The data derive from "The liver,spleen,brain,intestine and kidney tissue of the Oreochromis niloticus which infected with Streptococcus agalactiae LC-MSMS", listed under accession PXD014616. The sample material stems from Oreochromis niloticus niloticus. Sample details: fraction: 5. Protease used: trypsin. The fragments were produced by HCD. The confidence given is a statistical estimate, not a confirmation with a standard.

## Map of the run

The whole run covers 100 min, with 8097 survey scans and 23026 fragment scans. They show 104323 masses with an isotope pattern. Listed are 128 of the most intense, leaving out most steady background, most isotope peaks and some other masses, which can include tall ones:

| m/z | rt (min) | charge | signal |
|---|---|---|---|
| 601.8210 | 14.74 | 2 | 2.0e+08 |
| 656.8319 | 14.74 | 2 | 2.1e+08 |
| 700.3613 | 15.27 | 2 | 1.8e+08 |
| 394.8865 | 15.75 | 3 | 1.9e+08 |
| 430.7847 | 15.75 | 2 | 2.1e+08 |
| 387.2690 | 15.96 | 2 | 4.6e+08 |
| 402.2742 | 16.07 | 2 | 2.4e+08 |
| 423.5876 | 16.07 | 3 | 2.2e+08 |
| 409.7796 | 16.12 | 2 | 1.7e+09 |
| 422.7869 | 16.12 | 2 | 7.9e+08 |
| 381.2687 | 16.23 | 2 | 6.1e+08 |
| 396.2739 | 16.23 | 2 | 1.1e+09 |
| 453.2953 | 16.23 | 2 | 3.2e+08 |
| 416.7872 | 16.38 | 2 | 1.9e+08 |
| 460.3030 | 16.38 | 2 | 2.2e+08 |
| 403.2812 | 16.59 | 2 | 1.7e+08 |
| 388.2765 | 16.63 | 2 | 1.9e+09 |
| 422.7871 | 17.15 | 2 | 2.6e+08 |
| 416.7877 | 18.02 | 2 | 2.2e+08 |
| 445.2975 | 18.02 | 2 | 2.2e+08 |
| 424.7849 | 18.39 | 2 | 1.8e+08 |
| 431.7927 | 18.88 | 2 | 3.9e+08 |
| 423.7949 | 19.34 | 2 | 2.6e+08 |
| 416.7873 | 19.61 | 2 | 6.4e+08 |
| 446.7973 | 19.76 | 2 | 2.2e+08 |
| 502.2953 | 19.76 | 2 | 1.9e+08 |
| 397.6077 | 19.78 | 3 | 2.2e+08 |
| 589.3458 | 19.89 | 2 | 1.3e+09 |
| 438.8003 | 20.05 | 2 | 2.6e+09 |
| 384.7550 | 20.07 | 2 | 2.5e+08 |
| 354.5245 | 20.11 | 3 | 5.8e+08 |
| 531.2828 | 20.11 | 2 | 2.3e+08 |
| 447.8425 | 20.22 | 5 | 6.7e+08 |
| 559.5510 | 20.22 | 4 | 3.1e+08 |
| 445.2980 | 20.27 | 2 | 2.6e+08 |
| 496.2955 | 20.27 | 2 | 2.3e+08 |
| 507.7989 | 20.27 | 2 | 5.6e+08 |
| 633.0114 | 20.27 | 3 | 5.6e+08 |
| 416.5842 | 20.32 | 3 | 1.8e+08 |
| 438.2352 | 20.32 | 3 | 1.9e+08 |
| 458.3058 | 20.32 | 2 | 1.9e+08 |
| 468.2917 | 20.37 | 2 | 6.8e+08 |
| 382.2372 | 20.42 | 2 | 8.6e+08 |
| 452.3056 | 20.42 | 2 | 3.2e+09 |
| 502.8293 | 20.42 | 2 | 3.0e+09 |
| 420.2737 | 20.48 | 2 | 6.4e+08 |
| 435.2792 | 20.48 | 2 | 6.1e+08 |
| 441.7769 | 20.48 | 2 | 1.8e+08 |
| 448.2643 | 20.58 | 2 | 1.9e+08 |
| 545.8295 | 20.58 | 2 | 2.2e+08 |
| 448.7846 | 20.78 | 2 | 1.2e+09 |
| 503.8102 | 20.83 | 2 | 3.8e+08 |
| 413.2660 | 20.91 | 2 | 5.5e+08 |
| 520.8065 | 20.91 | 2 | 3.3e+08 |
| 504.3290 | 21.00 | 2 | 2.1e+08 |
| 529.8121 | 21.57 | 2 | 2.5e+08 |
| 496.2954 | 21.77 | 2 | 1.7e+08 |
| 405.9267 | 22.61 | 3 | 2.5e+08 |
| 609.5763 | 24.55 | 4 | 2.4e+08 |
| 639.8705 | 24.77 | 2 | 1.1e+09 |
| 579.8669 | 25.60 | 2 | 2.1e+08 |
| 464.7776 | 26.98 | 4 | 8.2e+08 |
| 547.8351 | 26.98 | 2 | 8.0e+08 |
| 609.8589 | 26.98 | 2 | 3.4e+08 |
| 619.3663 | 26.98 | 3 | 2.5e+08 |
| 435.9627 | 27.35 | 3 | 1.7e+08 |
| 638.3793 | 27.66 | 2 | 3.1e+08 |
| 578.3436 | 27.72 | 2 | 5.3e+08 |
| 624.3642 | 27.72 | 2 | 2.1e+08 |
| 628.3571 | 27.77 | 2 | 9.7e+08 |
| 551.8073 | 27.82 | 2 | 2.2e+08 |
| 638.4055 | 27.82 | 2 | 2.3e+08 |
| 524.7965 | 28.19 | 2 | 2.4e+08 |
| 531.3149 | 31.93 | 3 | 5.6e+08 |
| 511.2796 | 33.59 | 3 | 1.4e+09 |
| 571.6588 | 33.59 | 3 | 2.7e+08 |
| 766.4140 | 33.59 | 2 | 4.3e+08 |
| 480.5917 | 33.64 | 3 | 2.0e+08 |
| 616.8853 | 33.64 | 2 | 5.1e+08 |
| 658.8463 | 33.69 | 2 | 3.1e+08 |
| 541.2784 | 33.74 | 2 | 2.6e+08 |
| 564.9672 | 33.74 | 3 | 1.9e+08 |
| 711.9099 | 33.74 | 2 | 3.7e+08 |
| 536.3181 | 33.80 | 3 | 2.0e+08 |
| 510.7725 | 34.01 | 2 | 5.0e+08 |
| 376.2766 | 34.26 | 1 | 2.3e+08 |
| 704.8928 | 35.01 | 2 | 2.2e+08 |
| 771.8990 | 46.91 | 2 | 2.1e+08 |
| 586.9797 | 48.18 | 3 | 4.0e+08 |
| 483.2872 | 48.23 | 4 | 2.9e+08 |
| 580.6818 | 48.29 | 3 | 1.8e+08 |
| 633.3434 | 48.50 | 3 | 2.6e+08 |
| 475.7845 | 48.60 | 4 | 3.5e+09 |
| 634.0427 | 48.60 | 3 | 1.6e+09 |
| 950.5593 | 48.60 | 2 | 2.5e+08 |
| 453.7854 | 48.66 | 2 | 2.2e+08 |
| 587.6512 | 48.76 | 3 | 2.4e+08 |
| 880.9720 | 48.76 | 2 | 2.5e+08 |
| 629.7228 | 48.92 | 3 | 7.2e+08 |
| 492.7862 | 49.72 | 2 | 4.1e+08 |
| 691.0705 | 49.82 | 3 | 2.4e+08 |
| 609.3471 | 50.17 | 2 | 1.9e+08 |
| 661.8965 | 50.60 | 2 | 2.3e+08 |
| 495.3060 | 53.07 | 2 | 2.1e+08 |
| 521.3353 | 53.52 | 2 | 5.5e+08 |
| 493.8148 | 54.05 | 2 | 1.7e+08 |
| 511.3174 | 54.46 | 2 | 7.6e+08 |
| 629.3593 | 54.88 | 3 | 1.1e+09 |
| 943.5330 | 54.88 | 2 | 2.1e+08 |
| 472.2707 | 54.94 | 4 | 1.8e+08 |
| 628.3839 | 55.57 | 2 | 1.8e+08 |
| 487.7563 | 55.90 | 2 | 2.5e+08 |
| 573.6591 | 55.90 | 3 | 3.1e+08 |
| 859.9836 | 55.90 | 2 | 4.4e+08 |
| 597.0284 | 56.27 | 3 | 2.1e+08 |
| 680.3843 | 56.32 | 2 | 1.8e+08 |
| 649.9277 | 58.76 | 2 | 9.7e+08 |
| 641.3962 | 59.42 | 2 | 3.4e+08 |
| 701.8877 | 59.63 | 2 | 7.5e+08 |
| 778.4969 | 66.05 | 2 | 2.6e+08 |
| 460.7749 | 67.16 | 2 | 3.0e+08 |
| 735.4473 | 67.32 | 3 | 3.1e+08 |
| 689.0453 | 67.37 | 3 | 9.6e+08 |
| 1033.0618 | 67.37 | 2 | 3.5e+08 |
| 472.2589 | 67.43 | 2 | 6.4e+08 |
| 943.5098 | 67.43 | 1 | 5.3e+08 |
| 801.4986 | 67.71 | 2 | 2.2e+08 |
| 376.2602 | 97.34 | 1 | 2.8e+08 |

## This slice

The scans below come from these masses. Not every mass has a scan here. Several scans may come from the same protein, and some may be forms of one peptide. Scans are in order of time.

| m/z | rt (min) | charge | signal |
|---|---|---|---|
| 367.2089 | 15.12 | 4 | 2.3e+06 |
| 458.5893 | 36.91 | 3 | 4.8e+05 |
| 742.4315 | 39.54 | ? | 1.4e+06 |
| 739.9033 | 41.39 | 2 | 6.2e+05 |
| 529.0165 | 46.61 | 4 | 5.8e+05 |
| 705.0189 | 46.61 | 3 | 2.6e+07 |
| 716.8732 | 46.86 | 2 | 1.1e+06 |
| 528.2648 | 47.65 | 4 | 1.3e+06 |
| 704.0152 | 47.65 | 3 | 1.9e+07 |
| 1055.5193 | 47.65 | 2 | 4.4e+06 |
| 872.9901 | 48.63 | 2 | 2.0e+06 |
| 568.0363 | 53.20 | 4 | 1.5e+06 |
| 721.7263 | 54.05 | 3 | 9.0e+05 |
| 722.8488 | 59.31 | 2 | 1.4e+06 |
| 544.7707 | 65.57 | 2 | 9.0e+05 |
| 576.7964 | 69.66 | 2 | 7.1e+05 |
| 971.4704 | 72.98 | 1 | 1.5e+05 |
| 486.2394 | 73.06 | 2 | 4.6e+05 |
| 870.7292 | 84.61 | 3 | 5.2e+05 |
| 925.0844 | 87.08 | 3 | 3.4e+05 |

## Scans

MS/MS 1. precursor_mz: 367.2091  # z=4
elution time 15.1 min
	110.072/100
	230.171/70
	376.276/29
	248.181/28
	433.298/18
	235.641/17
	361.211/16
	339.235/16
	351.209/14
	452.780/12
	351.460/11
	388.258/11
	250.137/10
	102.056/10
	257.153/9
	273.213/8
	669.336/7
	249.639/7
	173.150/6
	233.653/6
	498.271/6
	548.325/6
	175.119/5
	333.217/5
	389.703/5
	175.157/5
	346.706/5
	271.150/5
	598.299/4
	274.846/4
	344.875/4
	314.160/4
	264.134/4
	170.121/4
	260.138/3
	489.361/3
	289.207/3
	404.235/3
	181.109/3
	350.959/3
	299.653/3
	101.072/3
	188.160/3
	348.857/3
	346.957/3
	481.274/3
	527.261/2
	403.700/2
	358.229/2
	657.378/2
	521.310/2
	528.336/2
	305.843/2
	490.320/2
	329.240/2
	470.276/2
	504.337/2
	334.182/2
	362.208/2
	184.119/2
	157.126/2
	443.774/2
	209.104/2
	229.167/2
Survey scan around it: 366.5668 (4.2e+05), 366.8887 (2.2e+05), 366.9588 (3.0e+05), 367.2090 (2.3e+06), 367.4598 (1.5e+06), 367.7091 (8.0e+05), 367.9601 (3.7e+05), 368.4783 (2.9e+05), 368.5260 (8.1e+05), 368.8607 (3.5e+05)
First choice: (tmt)-C(cam)HAAHLNGK(tmt), 98%
Peaks accounted for:
110.072	imm H
230.171	tag ion
264.134	b(2)++
299.653	b(3)++
362.208	a(1)
376.276	y(1)
403.700	b(5)++
433.298	y(2)
527.261	b(2)
598.299	b(3)
669.336	b(4)

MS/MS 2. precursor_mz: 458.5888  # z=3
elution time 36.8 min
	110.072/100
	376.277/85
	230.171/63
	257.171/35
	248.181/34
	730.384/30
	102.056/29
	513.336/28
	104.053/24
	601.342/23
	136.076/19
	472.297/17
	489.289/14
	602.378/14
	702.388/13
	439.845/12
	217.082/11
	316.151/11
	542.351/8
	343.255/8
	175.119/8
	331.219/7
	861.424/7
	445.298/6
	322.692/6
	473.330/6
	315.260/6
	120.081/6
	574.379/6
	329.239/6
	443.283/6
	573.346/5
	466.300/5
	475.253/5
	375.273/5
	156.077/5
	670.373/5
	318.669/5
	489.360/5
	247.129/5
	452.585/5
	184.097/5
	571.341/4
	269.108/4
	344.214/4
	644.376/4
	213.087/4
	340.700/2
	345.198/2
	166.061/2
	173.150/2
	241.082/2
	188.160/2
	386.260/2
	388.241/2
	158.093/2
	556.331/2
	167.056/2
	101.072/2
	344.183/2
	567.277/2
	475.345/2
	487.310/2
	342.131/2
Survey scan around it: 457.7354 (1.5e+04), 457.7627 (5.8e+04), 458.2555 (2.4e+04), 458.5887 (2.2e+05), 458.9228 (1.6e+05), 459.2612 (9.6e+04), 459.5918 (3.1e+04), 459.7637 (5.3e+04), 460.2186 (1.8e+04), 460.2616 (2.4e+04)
First choice: (tmt)-LEEEMHK(tmt), 98%
Peaks accounted for:
102.056	imm E
104.053	imm M
110.072	imm H
230.171	tag ion
257.171	y(2)++
269.108	int MH
315.260	a(1)
322.692	y(3)++
343.255	b(1)
376.277	y(1)
452.585	p-H2O+++
472.297	b(2)
513.336	y(2)
573.346	a(3)
601.342	b(3)
644.376	y(3)
702.388	a(4)
730.384	b(4)
861.424	b(5)

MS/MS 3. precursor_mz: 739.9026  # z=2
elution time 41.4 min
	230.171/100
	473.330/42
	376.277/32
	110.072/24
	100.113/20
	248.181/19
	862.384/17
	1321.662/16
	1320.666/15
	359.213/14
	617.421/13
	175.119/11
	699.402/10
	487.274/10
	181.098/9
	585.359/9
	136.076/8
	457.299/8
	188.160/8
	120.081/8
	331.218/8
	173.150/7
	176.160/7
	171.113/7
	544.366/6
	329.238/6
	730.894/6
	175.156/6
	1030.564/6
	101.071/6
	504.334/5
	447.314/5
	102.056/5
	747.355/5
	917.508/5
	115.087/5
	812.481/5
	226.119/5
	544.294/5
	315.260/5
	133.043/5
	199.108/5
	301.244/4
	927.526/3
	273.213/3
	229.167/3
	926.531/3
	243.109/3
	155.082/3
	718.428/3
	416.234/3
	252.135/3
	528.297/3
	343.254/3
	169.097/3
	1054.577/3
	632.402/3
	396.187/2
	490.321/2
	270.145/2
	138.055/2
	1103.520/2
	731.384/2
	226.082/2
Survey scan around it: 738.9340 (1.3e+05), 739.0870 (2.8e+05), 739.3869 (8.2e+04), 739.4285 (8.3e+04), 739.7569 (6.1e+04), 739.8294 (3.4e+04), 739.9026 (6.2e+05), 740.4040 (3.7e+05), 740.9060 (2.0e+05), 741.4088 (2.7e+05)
First choice: (tmt)-EQMEDLQK(tmt), 99%
Peaks accounted for:
101.071	imm Q
102.056	imm E
230.171	tag ion
331.218	a(1)
359.213	b(1)
376.277	y(1)
487.274	b(2)
504.334	y(2)
617.421	y(3)
730.894	p-H2O++
731.384	p-NH3++
747.355	b(4)
862.384	b(5)
1103.520	b(7)

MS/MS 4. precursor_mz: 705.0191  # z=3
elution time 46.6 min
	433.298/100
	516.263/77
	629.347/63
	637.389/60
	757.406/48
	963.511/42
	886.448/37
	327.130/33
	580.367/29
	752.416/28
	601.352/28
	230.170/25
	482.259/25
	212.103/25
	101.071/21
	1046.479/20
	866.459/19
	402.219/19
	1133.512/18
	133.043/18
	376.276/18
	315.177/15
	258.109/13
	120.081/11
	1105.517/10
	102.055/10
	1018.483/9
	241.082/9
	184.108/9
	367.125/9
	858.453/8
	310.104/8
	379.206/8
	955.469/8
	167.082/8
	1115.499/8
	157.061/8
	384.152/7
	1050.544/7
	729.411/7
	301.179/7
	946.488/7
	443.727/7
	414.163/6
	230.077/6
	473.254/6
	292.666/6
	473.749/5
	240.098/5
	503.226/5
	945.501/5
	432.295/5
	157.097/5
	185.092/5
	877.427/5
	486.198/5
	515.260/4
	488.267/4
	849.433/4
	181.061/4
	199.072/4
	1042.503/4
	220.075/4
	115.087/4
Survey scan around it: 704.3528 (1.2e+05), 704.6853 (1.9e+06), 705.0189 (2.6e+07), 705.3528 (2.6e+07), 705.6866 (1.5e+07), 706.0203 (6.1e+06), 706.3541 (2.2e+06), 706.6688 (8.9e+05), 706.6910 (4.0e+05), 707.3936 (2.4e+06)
First choice: (tmt)-GDNIQEC(cam)TPNDGFGK(tmt) picked at isotope +3, 99%
Peaks accounted for:
101.071	imm Q
102.055	imm E
120.081	imm F
133.043	imm C(cam)
184.108	int PN-CO
212.103	int PN
230.077	int DN
230.170	tag ion
240.098	int QE-H2O
258.109	int QE
327.130	int PND
376.276	y(1)
384.152	int PNDG
402.219	b(2)
433.298	y(2)
473.254	y(7)-H2O++
473.749	y(7)-NH3++
482.259	y(7)++
488.267	a(3)
516.263	b(3)
580.367	y(3)
601.352	a(4)
629.347	b(4)
637.389	y(4)
729.411	a(5)
752.416	y(5)
757.406	b(5)
849.433	y(6)-NH3
858.453	a(6)
866.459	y(6)
886.448	b(6)
945.501	y(7)-H2O
946.488	y(7)-NH3
963.511	y(7)
1018.483	a(7)
1046.479	b(7)

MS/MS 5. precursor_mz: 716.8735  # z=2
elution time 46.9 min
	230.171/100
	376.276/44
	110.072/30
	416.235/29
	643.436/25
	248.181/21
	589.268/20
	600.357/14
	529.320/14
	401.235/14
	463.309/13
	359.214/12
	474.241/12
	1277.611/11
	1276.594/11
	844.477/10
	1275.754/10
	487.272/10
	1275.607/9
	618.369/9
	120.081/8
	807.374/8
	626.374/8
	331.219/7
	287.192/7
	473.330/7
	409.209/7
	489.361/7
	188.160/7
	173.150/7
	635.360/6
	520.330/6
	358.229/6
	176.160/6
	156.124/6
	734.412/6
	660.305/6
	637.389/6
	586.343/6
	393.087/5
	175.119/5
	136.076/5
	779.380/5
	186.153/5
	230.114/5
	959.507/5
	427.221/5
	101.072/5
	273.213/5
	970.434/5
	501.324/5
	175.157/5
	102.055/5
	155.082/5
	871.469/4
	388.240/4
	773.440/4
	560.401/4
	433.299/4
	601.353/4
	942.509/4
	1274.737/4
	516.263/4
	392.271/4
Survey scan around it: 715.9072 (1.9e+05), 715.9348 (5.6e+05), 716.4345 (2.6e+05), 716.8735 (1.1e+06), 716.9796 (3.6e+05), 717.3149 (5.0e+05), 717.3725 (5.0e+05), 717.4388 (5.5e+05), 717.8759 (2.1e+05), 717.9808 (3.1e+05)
First choice: (tmt)-EDDAFYSK(tmt), 99%
Peaks accounted for:
102.055	imm E
120.081	imm F
136.076	imm Y
230.171	tag ion
331.219	a(1)
359.214	b(1)
376.276	y(1)
463.309	y(2)
474.241	b(2)
589.268	b(3)
626.374	y(3)
660.305	b(4)
773.440	y(4)
779.380	a(5)
807.374	b(5)
844.477	y(5)
959.507	y(6)
970.434	b(6)

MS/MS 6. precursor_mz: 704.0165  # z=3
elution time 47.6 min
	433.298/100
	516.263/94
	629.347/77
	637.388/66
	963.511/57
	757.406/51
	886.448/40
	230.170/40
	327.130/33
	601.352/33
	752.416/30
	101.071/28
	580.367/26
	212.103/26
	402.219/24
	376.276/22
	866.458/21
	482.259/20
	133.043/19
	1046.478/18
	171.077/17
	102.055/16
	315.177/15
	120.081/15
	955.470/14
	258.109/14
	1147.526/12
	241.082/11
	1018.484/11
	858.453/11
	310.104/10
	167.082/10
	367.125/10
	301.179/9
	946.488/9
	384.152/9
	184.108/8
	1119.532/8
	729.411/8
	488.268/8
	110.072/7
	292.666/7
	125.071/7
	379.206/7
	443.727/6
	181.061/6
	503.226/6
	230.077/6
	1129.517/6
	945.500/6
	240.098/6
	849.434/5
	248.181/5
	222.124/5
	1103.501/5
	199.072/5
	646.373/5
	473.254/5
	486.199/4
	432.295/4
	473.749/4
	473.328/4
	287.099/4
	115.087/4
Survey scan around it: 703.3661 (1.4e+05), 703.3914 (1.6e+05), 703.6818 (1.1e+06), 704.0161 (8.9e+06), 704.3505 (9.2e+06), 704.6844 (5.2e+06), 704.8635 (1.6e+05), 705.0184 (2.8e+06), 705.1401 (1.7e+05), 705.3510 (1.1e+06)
First choice: (tmt)-GDNIQEC(cam)TPNDGFGK(tmt), 99%
Peaks accounted for:
101.071	imm Q
102.055	imm E
120.081	imm F
133.043	imm C(cam)
184.108	int PN-CO
212.103	int PN
230.077	int DN
230.170	tag ion
240.098	int QE-H2O
258.109	int QE
287.099	int NDG
327.130	int PND
376.276	y(1)
384.152	int PNDG
402.219	b(2)
433.298	y(2)
473.254	y(7)-H2O++
473.749	y(7)-NH3++
482.259	y(7)++
488.268	a(3)
516.263	b(3)
580.367	y(3)
601.352	a(4)
629.347	b(4)
637.388	y(4)
729.411	a(5)
752.416	y(5)
757.406	b(5)
849.434	y(6)-NH3
858.453	a(6)
866.458	y(6)
886.448	b(6)
945.500	y(7)-H2O
946.488	y(7)-NH3
963.511	y(7)
1018.484	a(7)
1046.478	b(7)
1119.532	a(8)
1129.517	b(8)-H2O
1147.526	b(8)

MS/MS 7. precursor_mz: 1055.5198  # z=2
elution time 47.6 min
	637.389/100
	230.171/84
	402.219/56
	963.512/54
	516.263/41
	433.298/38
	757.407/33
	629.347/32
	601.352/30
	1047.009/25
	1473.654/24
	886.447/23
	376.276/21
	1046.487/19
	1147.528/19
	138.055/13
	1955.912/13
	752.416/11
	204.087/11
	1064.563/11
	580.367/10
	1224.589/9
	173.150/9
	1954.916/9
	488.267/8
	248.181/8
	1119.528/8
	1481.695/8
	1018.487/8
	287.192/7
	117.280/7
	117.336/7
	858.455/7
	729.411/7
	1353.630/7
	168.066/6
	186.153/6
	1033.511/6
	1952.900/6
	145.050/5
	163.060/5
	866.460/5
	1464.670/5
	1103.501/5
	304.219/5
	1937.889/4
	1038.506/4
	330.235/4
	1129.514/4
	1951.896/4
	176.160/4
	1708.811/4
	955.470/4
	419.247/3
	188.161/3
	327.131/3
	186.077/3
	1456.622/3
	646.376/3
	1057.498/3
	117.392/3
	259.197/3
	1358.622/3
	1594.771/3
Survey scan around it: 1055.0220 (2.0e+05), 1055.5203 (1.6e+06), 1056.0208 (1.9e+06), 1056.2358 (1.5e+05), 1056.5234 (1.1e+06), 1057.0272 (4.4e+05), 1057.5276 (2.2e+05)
Same neutral mass as scan 6, in a different charge state and at about the same time. Recurring here: scan 6's b(8), y(1), y(2), y(3), y(4), y(5), y(6) and y(7).
First choice: (tmt)-GDNIQEC(cam)TPNDGFGK(tmt), 99%
Peaks accounted for:
230.171	tag ion
259.197	a(1)
287.192	b(1)
327.131	int PND
376.276	y(1)
402.219	b(2)
433.298	y(2)
488.267	a(3)
516.263	b(3)
580.367	y(3)
601.352	a(4)
629.347	b(4)
637.389	y(4)
729.411	a(5)
752.416	y(5)
757.407	b(5)
858.455	a(6)
866.460	y(6)
886.447	b(6)
963.512	y(7)
1018.487	a(7)
1046.487	b(7)
1047.009	p-NH3++
1064.563	y(8)
1119.528	a(8)
1129.514	b(8)-H2O
1147.528	b(8)
1224.589	y(9)
1353.630	y(10)
1358.622	b(10)
1456.622	b(11)-NH3
1464.670	y(11)-NH3
1473.654	b(11)
1481.695	y(11)
1594.771	y(12)
1708.811	y(13)

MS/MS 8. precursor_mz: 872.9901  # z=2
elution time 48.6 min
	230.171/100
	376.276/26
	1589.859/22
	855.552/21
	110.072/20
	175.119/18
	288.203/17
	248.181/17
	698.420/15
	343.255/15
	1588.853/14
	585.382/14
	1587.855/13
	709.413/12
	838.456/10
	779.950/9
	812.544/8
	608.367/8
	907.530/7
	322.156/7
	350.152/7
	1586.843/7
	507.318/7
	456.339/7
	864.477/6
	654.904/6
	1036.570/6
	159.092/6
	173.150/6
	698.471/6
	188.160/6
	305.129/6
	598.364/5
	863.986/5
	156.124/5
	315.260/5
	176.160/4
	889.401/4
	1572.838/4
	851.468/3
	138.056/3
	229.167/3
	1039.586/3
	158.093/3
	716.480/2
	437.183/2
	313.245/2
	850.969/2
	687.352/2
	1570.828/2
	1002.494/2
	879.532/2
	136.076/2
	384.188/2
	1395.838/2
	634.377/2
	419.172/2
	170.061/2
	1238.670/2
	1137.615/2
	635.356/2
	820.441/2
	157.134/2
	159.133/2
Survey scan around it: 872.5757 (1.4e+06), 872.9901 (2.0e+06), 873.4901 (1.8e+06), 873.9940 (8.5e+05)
First choice: WYSLK(tmt)ETTMK(tmt), 99%
Peaks accounted for:
136.076	imm Y
159.092	imm W
230.171	tag ion
322.156	a(2)
350.152	b(2)
376.276	y(1)
419.172	b(3)-H2O
437.183	b(3)
507.318	y(2)
598.364	y(6)++
608.367	y(3)
654.904	y(7)++
698.420	y(8)++
709.413	y(4)
779.950	y(9)++
820.441	y(5)-H2O
838.456	y(5)
863.986	p-H2O++
864.477	p-NH3++
879.532	a(5)
907.530	b(5)
1036.570	b(6)
1137.615	b(7)
1238.670	b(8)
1395.838	y(8)

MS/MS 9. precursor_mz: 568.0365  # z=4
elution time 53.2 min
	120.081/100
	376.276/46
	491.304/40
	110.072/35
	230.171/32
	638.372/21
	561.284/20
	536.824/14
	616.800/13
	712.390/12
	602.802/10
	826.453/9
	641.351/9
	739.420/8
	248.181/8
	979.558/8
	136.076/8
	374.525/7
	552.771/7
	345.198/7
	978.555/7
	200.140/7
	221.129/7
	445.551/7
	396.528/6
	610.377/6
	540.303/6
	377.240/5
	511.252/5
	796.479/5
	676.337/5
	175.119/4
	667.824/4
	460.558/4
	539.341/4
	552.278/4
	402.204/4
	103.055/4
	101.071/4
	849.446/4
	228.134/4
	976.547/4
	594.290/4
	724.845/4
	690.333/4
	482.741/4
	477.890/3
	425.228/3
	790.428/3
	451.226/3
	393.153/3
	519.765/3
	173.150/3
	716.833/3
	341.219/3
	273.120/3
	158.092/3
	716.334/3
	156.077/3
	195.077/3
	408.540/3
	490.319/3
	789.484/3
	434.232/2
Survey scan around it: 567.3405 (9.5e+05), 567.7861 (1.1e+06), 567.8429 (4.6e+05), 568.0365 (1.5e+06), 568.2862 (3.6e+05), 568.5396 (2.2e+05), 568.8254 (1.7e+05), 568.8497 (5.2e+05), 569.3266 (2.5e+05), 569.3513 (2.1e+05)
First choice: (tmt)-FYTAHN(deam)GM(ox)QFSTFDK(tmt), 50%; (tmt)-FYTAHNGM(ox)QFSTFDK(tmt) picked at isotope +1, 35%
Deamidation and a 13C precursor both add about 1 Da.
Fragments explained for the leading candidate:
101.071	imm Q
110.072	imm H
120.081	imm F
136.076	imm Y
230.171	tag ion
376.276	y(1)
377.240	b(1)
425.228	b(5)++
482.741	b(6)++
491.304	y(2)
511.252	b(7)++
540.303	b(2)
638.372	y(3)
641.351	b(3)
712.390	b(4)
739.420	y(4)
826.453	y(5)
849.446	b(5)

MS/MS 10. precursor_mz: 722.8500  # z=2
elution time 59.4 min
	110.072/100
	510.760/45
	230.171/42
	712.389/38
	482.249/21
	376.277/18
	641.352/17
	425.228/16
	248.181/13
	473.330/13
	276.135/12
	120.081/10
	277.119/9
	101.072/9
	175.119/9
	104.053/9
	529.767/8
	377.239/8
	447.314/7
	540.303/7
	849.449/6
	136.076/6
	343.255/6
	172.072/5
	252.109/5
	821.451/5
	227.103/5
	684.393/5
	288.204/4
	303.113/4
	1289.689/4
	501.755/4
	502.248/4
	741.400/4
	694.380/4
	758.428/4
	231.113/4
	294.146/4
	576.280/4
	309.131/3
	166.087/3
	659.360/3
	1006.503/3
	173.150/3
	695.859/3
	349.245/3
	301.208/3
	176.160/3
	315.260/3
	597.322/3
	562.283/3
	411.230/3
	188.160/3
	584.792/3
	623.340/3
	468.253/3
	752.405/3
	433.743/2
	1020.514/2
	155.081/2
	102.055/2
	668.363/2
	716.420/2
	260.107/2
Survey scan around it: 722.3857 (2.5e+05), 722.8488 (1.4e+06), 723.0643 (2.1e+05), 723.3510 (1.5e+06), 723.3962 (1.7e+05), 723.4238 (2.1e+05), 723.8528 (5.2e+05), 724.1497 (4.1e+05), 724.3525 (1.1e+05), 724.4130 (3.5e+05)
First choice: (tmt)-FYTAHNGMQF, 99%
Peaks accounted for:
101.072	imm Q
104.053	imm M
110.072	imm H
120.081	imm F
136.076	imm Y
166.087	y(1)
172.072	int NG
230.171	tag ion
252.109	int HN
260.107	int MQ
276.135	y(2)-H2O
277.119	y(2)-NH3
294.146	y(2)
303.113	int NGM
309.131	int HNG
349.245	a(1)
377.239	b(1)
425.228	b(5)++
482.249	b(6)++
501.755	b(7)-H2O++
502.248	b(7)-NH3++
510.760	b(7)++
540.303	b(2)
576.280	b(8)++
623.340	b(3)-H2O
641.352	b(3)
684.393	a(4)
694.380	b(4)-H2O
712.389	b(4)
821.451	a(5)
849.449	b(5)
1020.514	b(7)

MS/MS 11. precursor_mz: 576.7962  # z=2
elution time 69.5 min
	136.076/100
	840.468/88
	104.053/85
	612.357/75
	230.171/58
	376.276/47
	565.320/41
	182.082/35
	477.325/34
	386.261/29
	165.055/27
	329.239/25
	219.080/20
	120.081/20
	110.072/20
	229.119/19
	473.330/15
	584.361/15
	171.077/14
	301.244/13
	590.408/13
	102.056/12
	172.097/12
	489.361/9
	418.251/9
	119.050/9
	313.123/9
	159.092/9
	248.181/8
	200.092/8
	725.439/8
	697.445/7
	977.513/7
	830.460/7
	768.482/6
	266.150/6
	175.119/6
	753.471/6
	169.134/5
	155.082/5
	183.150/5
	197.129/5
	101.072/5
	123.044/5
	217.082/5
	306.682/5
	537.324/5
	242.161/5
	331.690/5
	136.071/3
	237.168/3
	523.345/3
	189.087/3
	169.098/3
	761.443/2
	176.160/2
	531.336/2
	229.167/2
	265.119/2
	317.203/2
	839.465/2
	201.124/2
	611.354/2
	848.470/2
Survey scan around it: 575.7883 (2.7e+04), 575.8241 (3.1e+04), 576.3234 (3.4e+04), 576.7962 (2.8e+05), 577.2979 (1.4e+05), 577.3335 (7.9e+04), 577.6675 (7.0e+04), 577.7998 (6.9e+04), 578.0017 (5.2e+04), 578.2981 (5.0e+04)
First choice: (tmt)-VGPEIDMY, 99%
Peaks accounted for:
102.056	imm E
104.053	imm M
136.076	imm Y
155.082	int GP
182.082	y(1)
201.124	int ID-CO
229.119	int ID
230.171	tag ion
301.244	a(1)
313.123	y(2)
329.239	b(1)
386.261	b(2)
584.361	a(4)
612.357	b(4)
697.445	a(5)
725.439	b(5)
840.468	b(6)

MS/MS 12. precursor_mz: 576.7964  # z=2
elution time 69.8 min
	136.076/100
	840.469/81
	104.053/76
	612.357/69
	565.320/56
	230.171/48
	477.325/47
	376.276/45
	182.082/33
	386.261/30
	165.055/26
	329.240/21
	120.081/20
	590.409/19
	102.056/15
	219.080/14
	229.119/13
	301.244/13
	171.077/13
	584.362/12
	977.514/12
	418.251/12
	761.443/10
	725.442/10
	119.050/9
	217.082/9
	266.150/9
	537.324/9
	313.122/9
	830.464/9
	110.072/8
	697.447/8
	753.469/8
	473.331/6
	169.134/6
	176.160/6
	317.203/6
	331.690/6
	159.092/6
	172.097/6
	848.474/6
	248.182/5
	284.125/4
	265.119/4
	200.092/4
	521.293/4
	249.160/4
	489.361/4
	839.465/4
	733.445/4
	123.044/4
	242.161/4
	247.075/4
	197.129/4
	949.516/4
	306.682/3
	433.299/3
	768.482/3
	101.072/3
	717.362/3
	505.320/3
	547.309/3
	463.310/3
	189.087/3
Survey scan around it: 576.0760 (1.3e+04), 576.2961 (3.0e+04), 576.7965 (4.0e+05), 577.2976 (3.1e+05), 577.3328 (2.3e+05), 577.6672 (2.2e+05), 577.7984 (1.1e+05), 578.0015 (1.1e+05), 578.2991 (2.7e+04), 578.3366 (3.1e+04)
Same precursor as scan 11 and at about the same time. Shared peaks include that scan's b(1), b(2), b(4), b(5), b(6), y(1) and y(2).
First choice: (tmt)-VGPEIDMY, 99%
Peaks accounted for:
102.056	imm E
104.053	imm M
136.076	imm Y
182.082	y(1)
219.080	int DM-CO
229.119	int ID
230.171	tag ion
247.075	int DM
284.125	int GPE
301.244	a(1)
313.122	y(2)
329.240	b(1)
386.261	b(2)
584.362	a(4)
612.357	b(4)
697.447	a(5)
725.442	b(5)
840.469	b(6)

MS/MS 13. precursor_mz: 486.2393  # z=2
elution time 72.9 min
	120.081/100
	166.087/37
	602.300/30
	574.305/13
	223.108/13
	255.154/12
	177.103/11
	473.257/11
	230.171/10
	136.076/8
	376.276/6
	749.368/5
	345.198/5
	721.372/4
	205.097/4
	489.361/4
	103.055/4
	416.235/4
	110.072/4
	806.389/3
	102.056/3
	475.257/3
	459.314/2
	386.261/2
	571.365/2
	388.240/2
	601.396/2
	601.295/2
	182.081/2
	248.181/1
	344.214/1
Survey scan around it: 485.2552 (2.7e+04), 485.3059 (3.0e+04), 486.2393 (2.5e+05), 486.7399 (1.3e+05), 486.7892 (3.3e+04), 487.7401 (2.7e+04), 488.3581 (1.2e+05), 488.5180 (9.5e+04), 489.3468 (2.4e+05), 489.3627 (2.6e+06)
First choice: (tmt)-DAGEFGF, 99%
Peaks accounted for:
102.056	imm E
120.081	imm F
166.087	y(1)
205.097	y(2)-H2O
223.108	y(2)
230.171	tag ion
345.198	b(1)
388.240	a(2)
416.235	b(2)
473.257	b(3)
574.305	a(4)
602.300	b(4)
721.372	a(5)
749.368	b(5)
806.389	b(6)

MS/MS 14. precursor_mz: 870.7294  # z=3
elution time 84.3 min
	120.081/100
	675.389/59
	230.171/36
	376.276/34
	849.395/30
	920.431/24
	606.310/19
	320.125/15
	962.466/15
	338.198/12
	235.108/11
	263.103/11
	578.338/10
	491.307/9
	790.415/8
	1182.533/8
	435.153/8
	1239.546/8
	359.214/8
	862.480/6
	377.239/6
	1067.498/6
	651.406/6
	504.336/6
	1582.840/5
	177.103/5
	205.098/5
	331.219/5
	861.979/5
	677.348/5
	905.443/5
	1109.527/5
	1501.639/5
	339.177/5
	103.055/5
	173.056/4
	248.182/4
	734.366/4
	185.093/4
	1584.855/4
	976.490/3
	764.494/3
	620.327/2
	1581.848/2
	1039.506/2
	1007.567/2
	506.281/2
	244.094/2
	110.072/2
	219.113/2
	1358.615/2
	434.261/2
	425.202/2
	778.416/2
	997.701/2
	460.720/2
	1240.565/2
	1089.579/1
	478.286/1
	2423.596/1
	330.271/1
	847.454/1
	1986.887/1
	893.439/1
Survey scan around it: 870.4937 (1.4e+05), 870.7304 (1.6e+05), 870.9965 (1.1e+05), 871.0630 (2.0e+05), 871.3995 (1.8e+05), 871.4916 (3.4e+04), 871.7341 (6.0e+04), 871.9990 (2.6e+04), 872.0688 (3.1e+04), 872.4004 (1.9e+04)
First choice: (tmt)-FGGDAGDAFDGFDFGDDPSDK(tmt), 99%
Peaks accounted for:
120.081	imm F
173.056	int GD
177.103	int GF-CO
185.093	int PS
205.098	int GF
219.113	int AF
230.171	tag ion
235.108	int FD-CO
244.094	int GDA
263.103	int FD
320.125	int FDG
338.198	y(4)++
376.276	y(1)
377.239	b(1)
434.261	b(2)
435.153	int DGFD
491.307	y(2)
578.338	y(3)
606.310	b(4)
675.389	y(4)
677.348	b(5)
734.366	b(6)
790.415	y(5)
849.395	b(7)
905.443	y(6)
920.431	b(8)
962.466	y(7)
1039.506	a(9)
1067.498	b(9)
1109.527	y(8)
1182.533	b(10)
1239.546	b(11)
1501.639	b(13)

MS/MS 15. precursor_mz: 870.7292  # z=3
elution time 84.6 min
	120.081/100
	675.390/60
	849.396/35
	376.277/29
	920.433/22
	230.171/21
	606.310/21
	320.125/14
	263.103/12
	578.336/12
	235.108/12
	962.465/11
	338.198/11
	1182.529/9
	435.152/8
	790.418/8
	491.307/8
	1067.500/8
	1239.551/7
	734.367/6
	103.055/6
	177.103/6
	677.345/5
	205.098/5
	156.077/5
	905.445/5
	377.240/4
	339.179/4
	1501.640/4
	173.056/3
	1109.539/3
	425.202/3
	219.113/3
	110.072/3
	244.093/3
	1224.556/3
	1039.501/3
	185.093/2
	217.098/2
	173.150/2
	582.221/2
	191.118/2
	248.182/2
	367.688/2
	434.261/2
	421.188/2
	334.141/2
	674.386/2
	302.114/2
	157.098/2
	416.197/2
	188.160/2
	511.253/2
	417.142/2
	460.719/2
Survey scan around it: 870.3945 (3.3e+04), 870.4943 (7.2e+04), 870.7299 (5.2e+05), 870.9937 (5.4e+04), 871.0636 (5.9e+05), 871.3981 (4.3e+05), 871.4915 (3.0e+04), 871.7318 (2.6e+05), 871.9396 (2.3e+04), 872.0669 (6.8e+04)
Same precursor as scan 14 and at about the same time. Shared peaks include scan 14's y(2), y(3), y(4), y(4)++, y(5), y(6), y(7) and y(8).
First choice: (tmt)-FGGDAGDAFDGFDFGDDPSDK(tmt), 99%
Peaks accounted for:
120.081	imm F
157.098	int PS-CO
173.056	int GD
177.103	int GF-CO
185.093	int PS
191.118	int AF-CO
205.098	int GF
219.113	int AF
230.171	tag ion
235.108	int FD-CO
244.093	int GDA
263.103	int FD
320.125	int FDG
334.141	int DAF
338.198	y(4)++
376.277	y(1)
377.240	b(1)
434.261	b(2)
435.152	int DGFD
491.307	y(2)
578.336	y(3)
606.310	b(4)
675.390	y(4)
677.345	b(5)
734.367	b(6)
790.418	y(5)
849.396	b(7)
905.445	y(6)
920.433	b(8)
962.465	y(7)
1039.501	a(9)
1067.500	b(9)
1109.539	y(8)
1182.529	b(10)
1224.556	y(9)
1239.551	b(11)
1501.640	b(13)

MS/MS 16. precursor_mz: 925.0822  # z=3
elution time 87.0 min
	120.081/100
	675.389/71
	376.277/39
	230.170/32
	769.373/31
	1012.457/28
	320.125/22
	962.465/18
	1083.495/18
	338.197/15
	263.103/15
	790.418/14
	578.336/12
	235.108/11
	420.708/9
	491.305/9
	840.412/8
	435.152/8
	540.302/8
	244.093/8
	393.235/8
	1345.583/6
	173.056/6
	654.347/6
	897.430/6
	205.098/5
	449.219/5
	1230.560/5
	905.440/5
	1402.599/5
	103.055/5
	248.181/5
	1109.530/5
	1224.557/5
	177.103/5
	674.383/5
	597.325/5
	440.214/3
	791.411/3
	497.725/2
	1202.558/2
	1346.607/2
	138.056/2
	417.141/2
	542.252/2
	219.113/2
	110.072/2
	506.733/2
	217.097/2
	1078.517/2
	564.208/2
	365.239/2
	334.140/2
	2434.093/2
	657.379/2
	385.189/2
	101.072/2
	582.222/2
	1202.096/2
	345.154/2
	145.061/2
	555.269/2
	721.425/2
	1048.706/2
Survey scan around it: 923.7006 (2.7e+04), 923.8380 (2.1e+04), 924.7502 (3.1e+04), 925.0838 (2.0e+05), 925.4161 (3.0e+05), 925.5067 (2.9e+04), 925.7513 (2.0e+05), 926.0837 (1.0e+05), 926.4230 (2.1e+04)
Against scan 14, the neutral mass is about 163.06 Da heavier. Recurring here: scan 14's y(2), y(3), y(4), y(4)++, y(5), y(6), y(7) and y(8). Shifted by that mass: that scan's b(1) to 540.302 (b(2) here), b(2) to 597.325 (b(3) here), b(4) to 769.373 (b(5) here), b(5) to 840.412 (b(6) here), b(6) to 897.430 (b(7) here).
First choice: (tmt)-YFGGDAGDAFDGFDFGDDPSDK(tmt), 99%
Peaks accounted for:
120.081	imm F
145.061	int GD-CO
173.056	int GD
177.103	int FG-CO
205.098	int FG
219.113	int AF
230.170	tag ion
235.108	int FD-CO
244.093	int GDA
263.103	int FD
320.125	int FDG
334.140	int DAF
338.197	y(4)++
365.239	a(1)
376.277	y(1)
393.235	b(1)
435.152	int DGFD
491.305	y(2)
540.302	b(2)
555.269	y(8)++
578.336	y(3)
597.325	b(3)
654.347	b(4)
657.379	y(4)-H2O
675.389	y(4)
769.373	b(5)
790.418	y(5)
840.412	b(6)
897.430	b(7)
905.440	y(6)
962.465	y(7)
1012.457	b(8)
1083.495	b(9)
1109.530	y(8)
1224.557	y(9)
1230.560	b(10)
1345.583	b(11)
1402.599	b(12)

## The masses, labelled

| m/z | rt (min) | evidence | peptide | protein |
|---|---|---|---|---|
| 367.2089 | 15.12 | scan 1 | (tmt)-C(cam)HAAHLNGK(tmt) | FGG |
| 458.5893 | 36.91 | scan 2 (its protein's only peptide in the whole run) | (tmt)-LEEEMHK(tmt) | si:dkey-185m8.2 (rests on one peptide) |
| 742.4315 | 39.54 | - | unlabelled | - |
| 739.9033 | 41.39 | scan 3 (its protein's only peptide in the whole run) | (tmt)-EQMEDLQK(tmt) | clcc1 (rests on one peptide) |
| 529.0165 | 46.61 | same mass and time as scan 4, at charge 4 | (tmt)-GDNIQEC(cam)TPNDGFGK(tmt) picked at isotope +3 | FGG |
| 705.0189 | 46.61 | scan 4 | (tmt)-GDNIQEC(cam)TPNDGFGK(tmt) picked at isotope +3 | FGG |
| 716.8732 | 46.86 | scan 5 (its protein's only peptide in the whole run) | (tmt)-EDDAFYSK(tmt) | NUP50 (rests on one peptide) |
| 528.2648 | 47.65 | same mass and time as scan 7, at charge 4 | (tmt)-GDNIQEC(cam)TPNDGFGK(tmt) | FGG |
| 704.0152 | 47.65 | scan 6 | (tmt)-GDNIQEC(cam)TPNDGFGK(tmt) | FGG |
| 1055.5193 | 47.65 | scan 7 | (tmt)-GDNIQEC(cam)TPNDGFGK(tmt) | FGG |
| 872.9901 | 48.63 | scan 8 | WYSLK(tmt)ETTMK(tmt) | FGG |
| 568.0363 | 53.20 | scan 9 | (tmt)-FYTAHN(deam)GM(ox)QFSTFDK(tmt) (uncertain) | FGG |
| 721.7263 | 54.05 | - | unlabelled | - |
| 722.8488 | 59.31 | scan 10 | (tmt)-FYTAHNGMQF | FGG |
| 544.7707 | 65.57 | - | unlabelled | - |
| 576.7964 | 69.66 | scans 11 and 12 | (tmt)-VGPEIDMY | FGG |
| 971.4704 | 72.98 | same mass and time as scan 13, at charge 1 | (tmt)-DAGEFGF | FGG |
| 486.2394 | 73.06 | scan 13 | (tmt)-DAGEFGF | FGG |
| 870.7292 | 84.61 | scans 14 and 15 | (tmt)-FGGDAGDAFDGFDFGDDPSDK(tmt) | FGG |
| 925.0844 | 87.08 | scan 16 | (tmt)-YFGGDAGDAFDGFDFGDDPSDK(tmt) | FGG |

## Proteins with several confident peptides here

- Scans 1, 4, 6, 7, 8, 9, 10, 11, 12, 13, 14, 15 and 16: 9 peptides of Fibrinogen gamma chain (FGG, I3JVB3). These scans cover residues 25-39, 287-294, 301-337, 359-367, 378-384 and 397-406 of its 431 residues.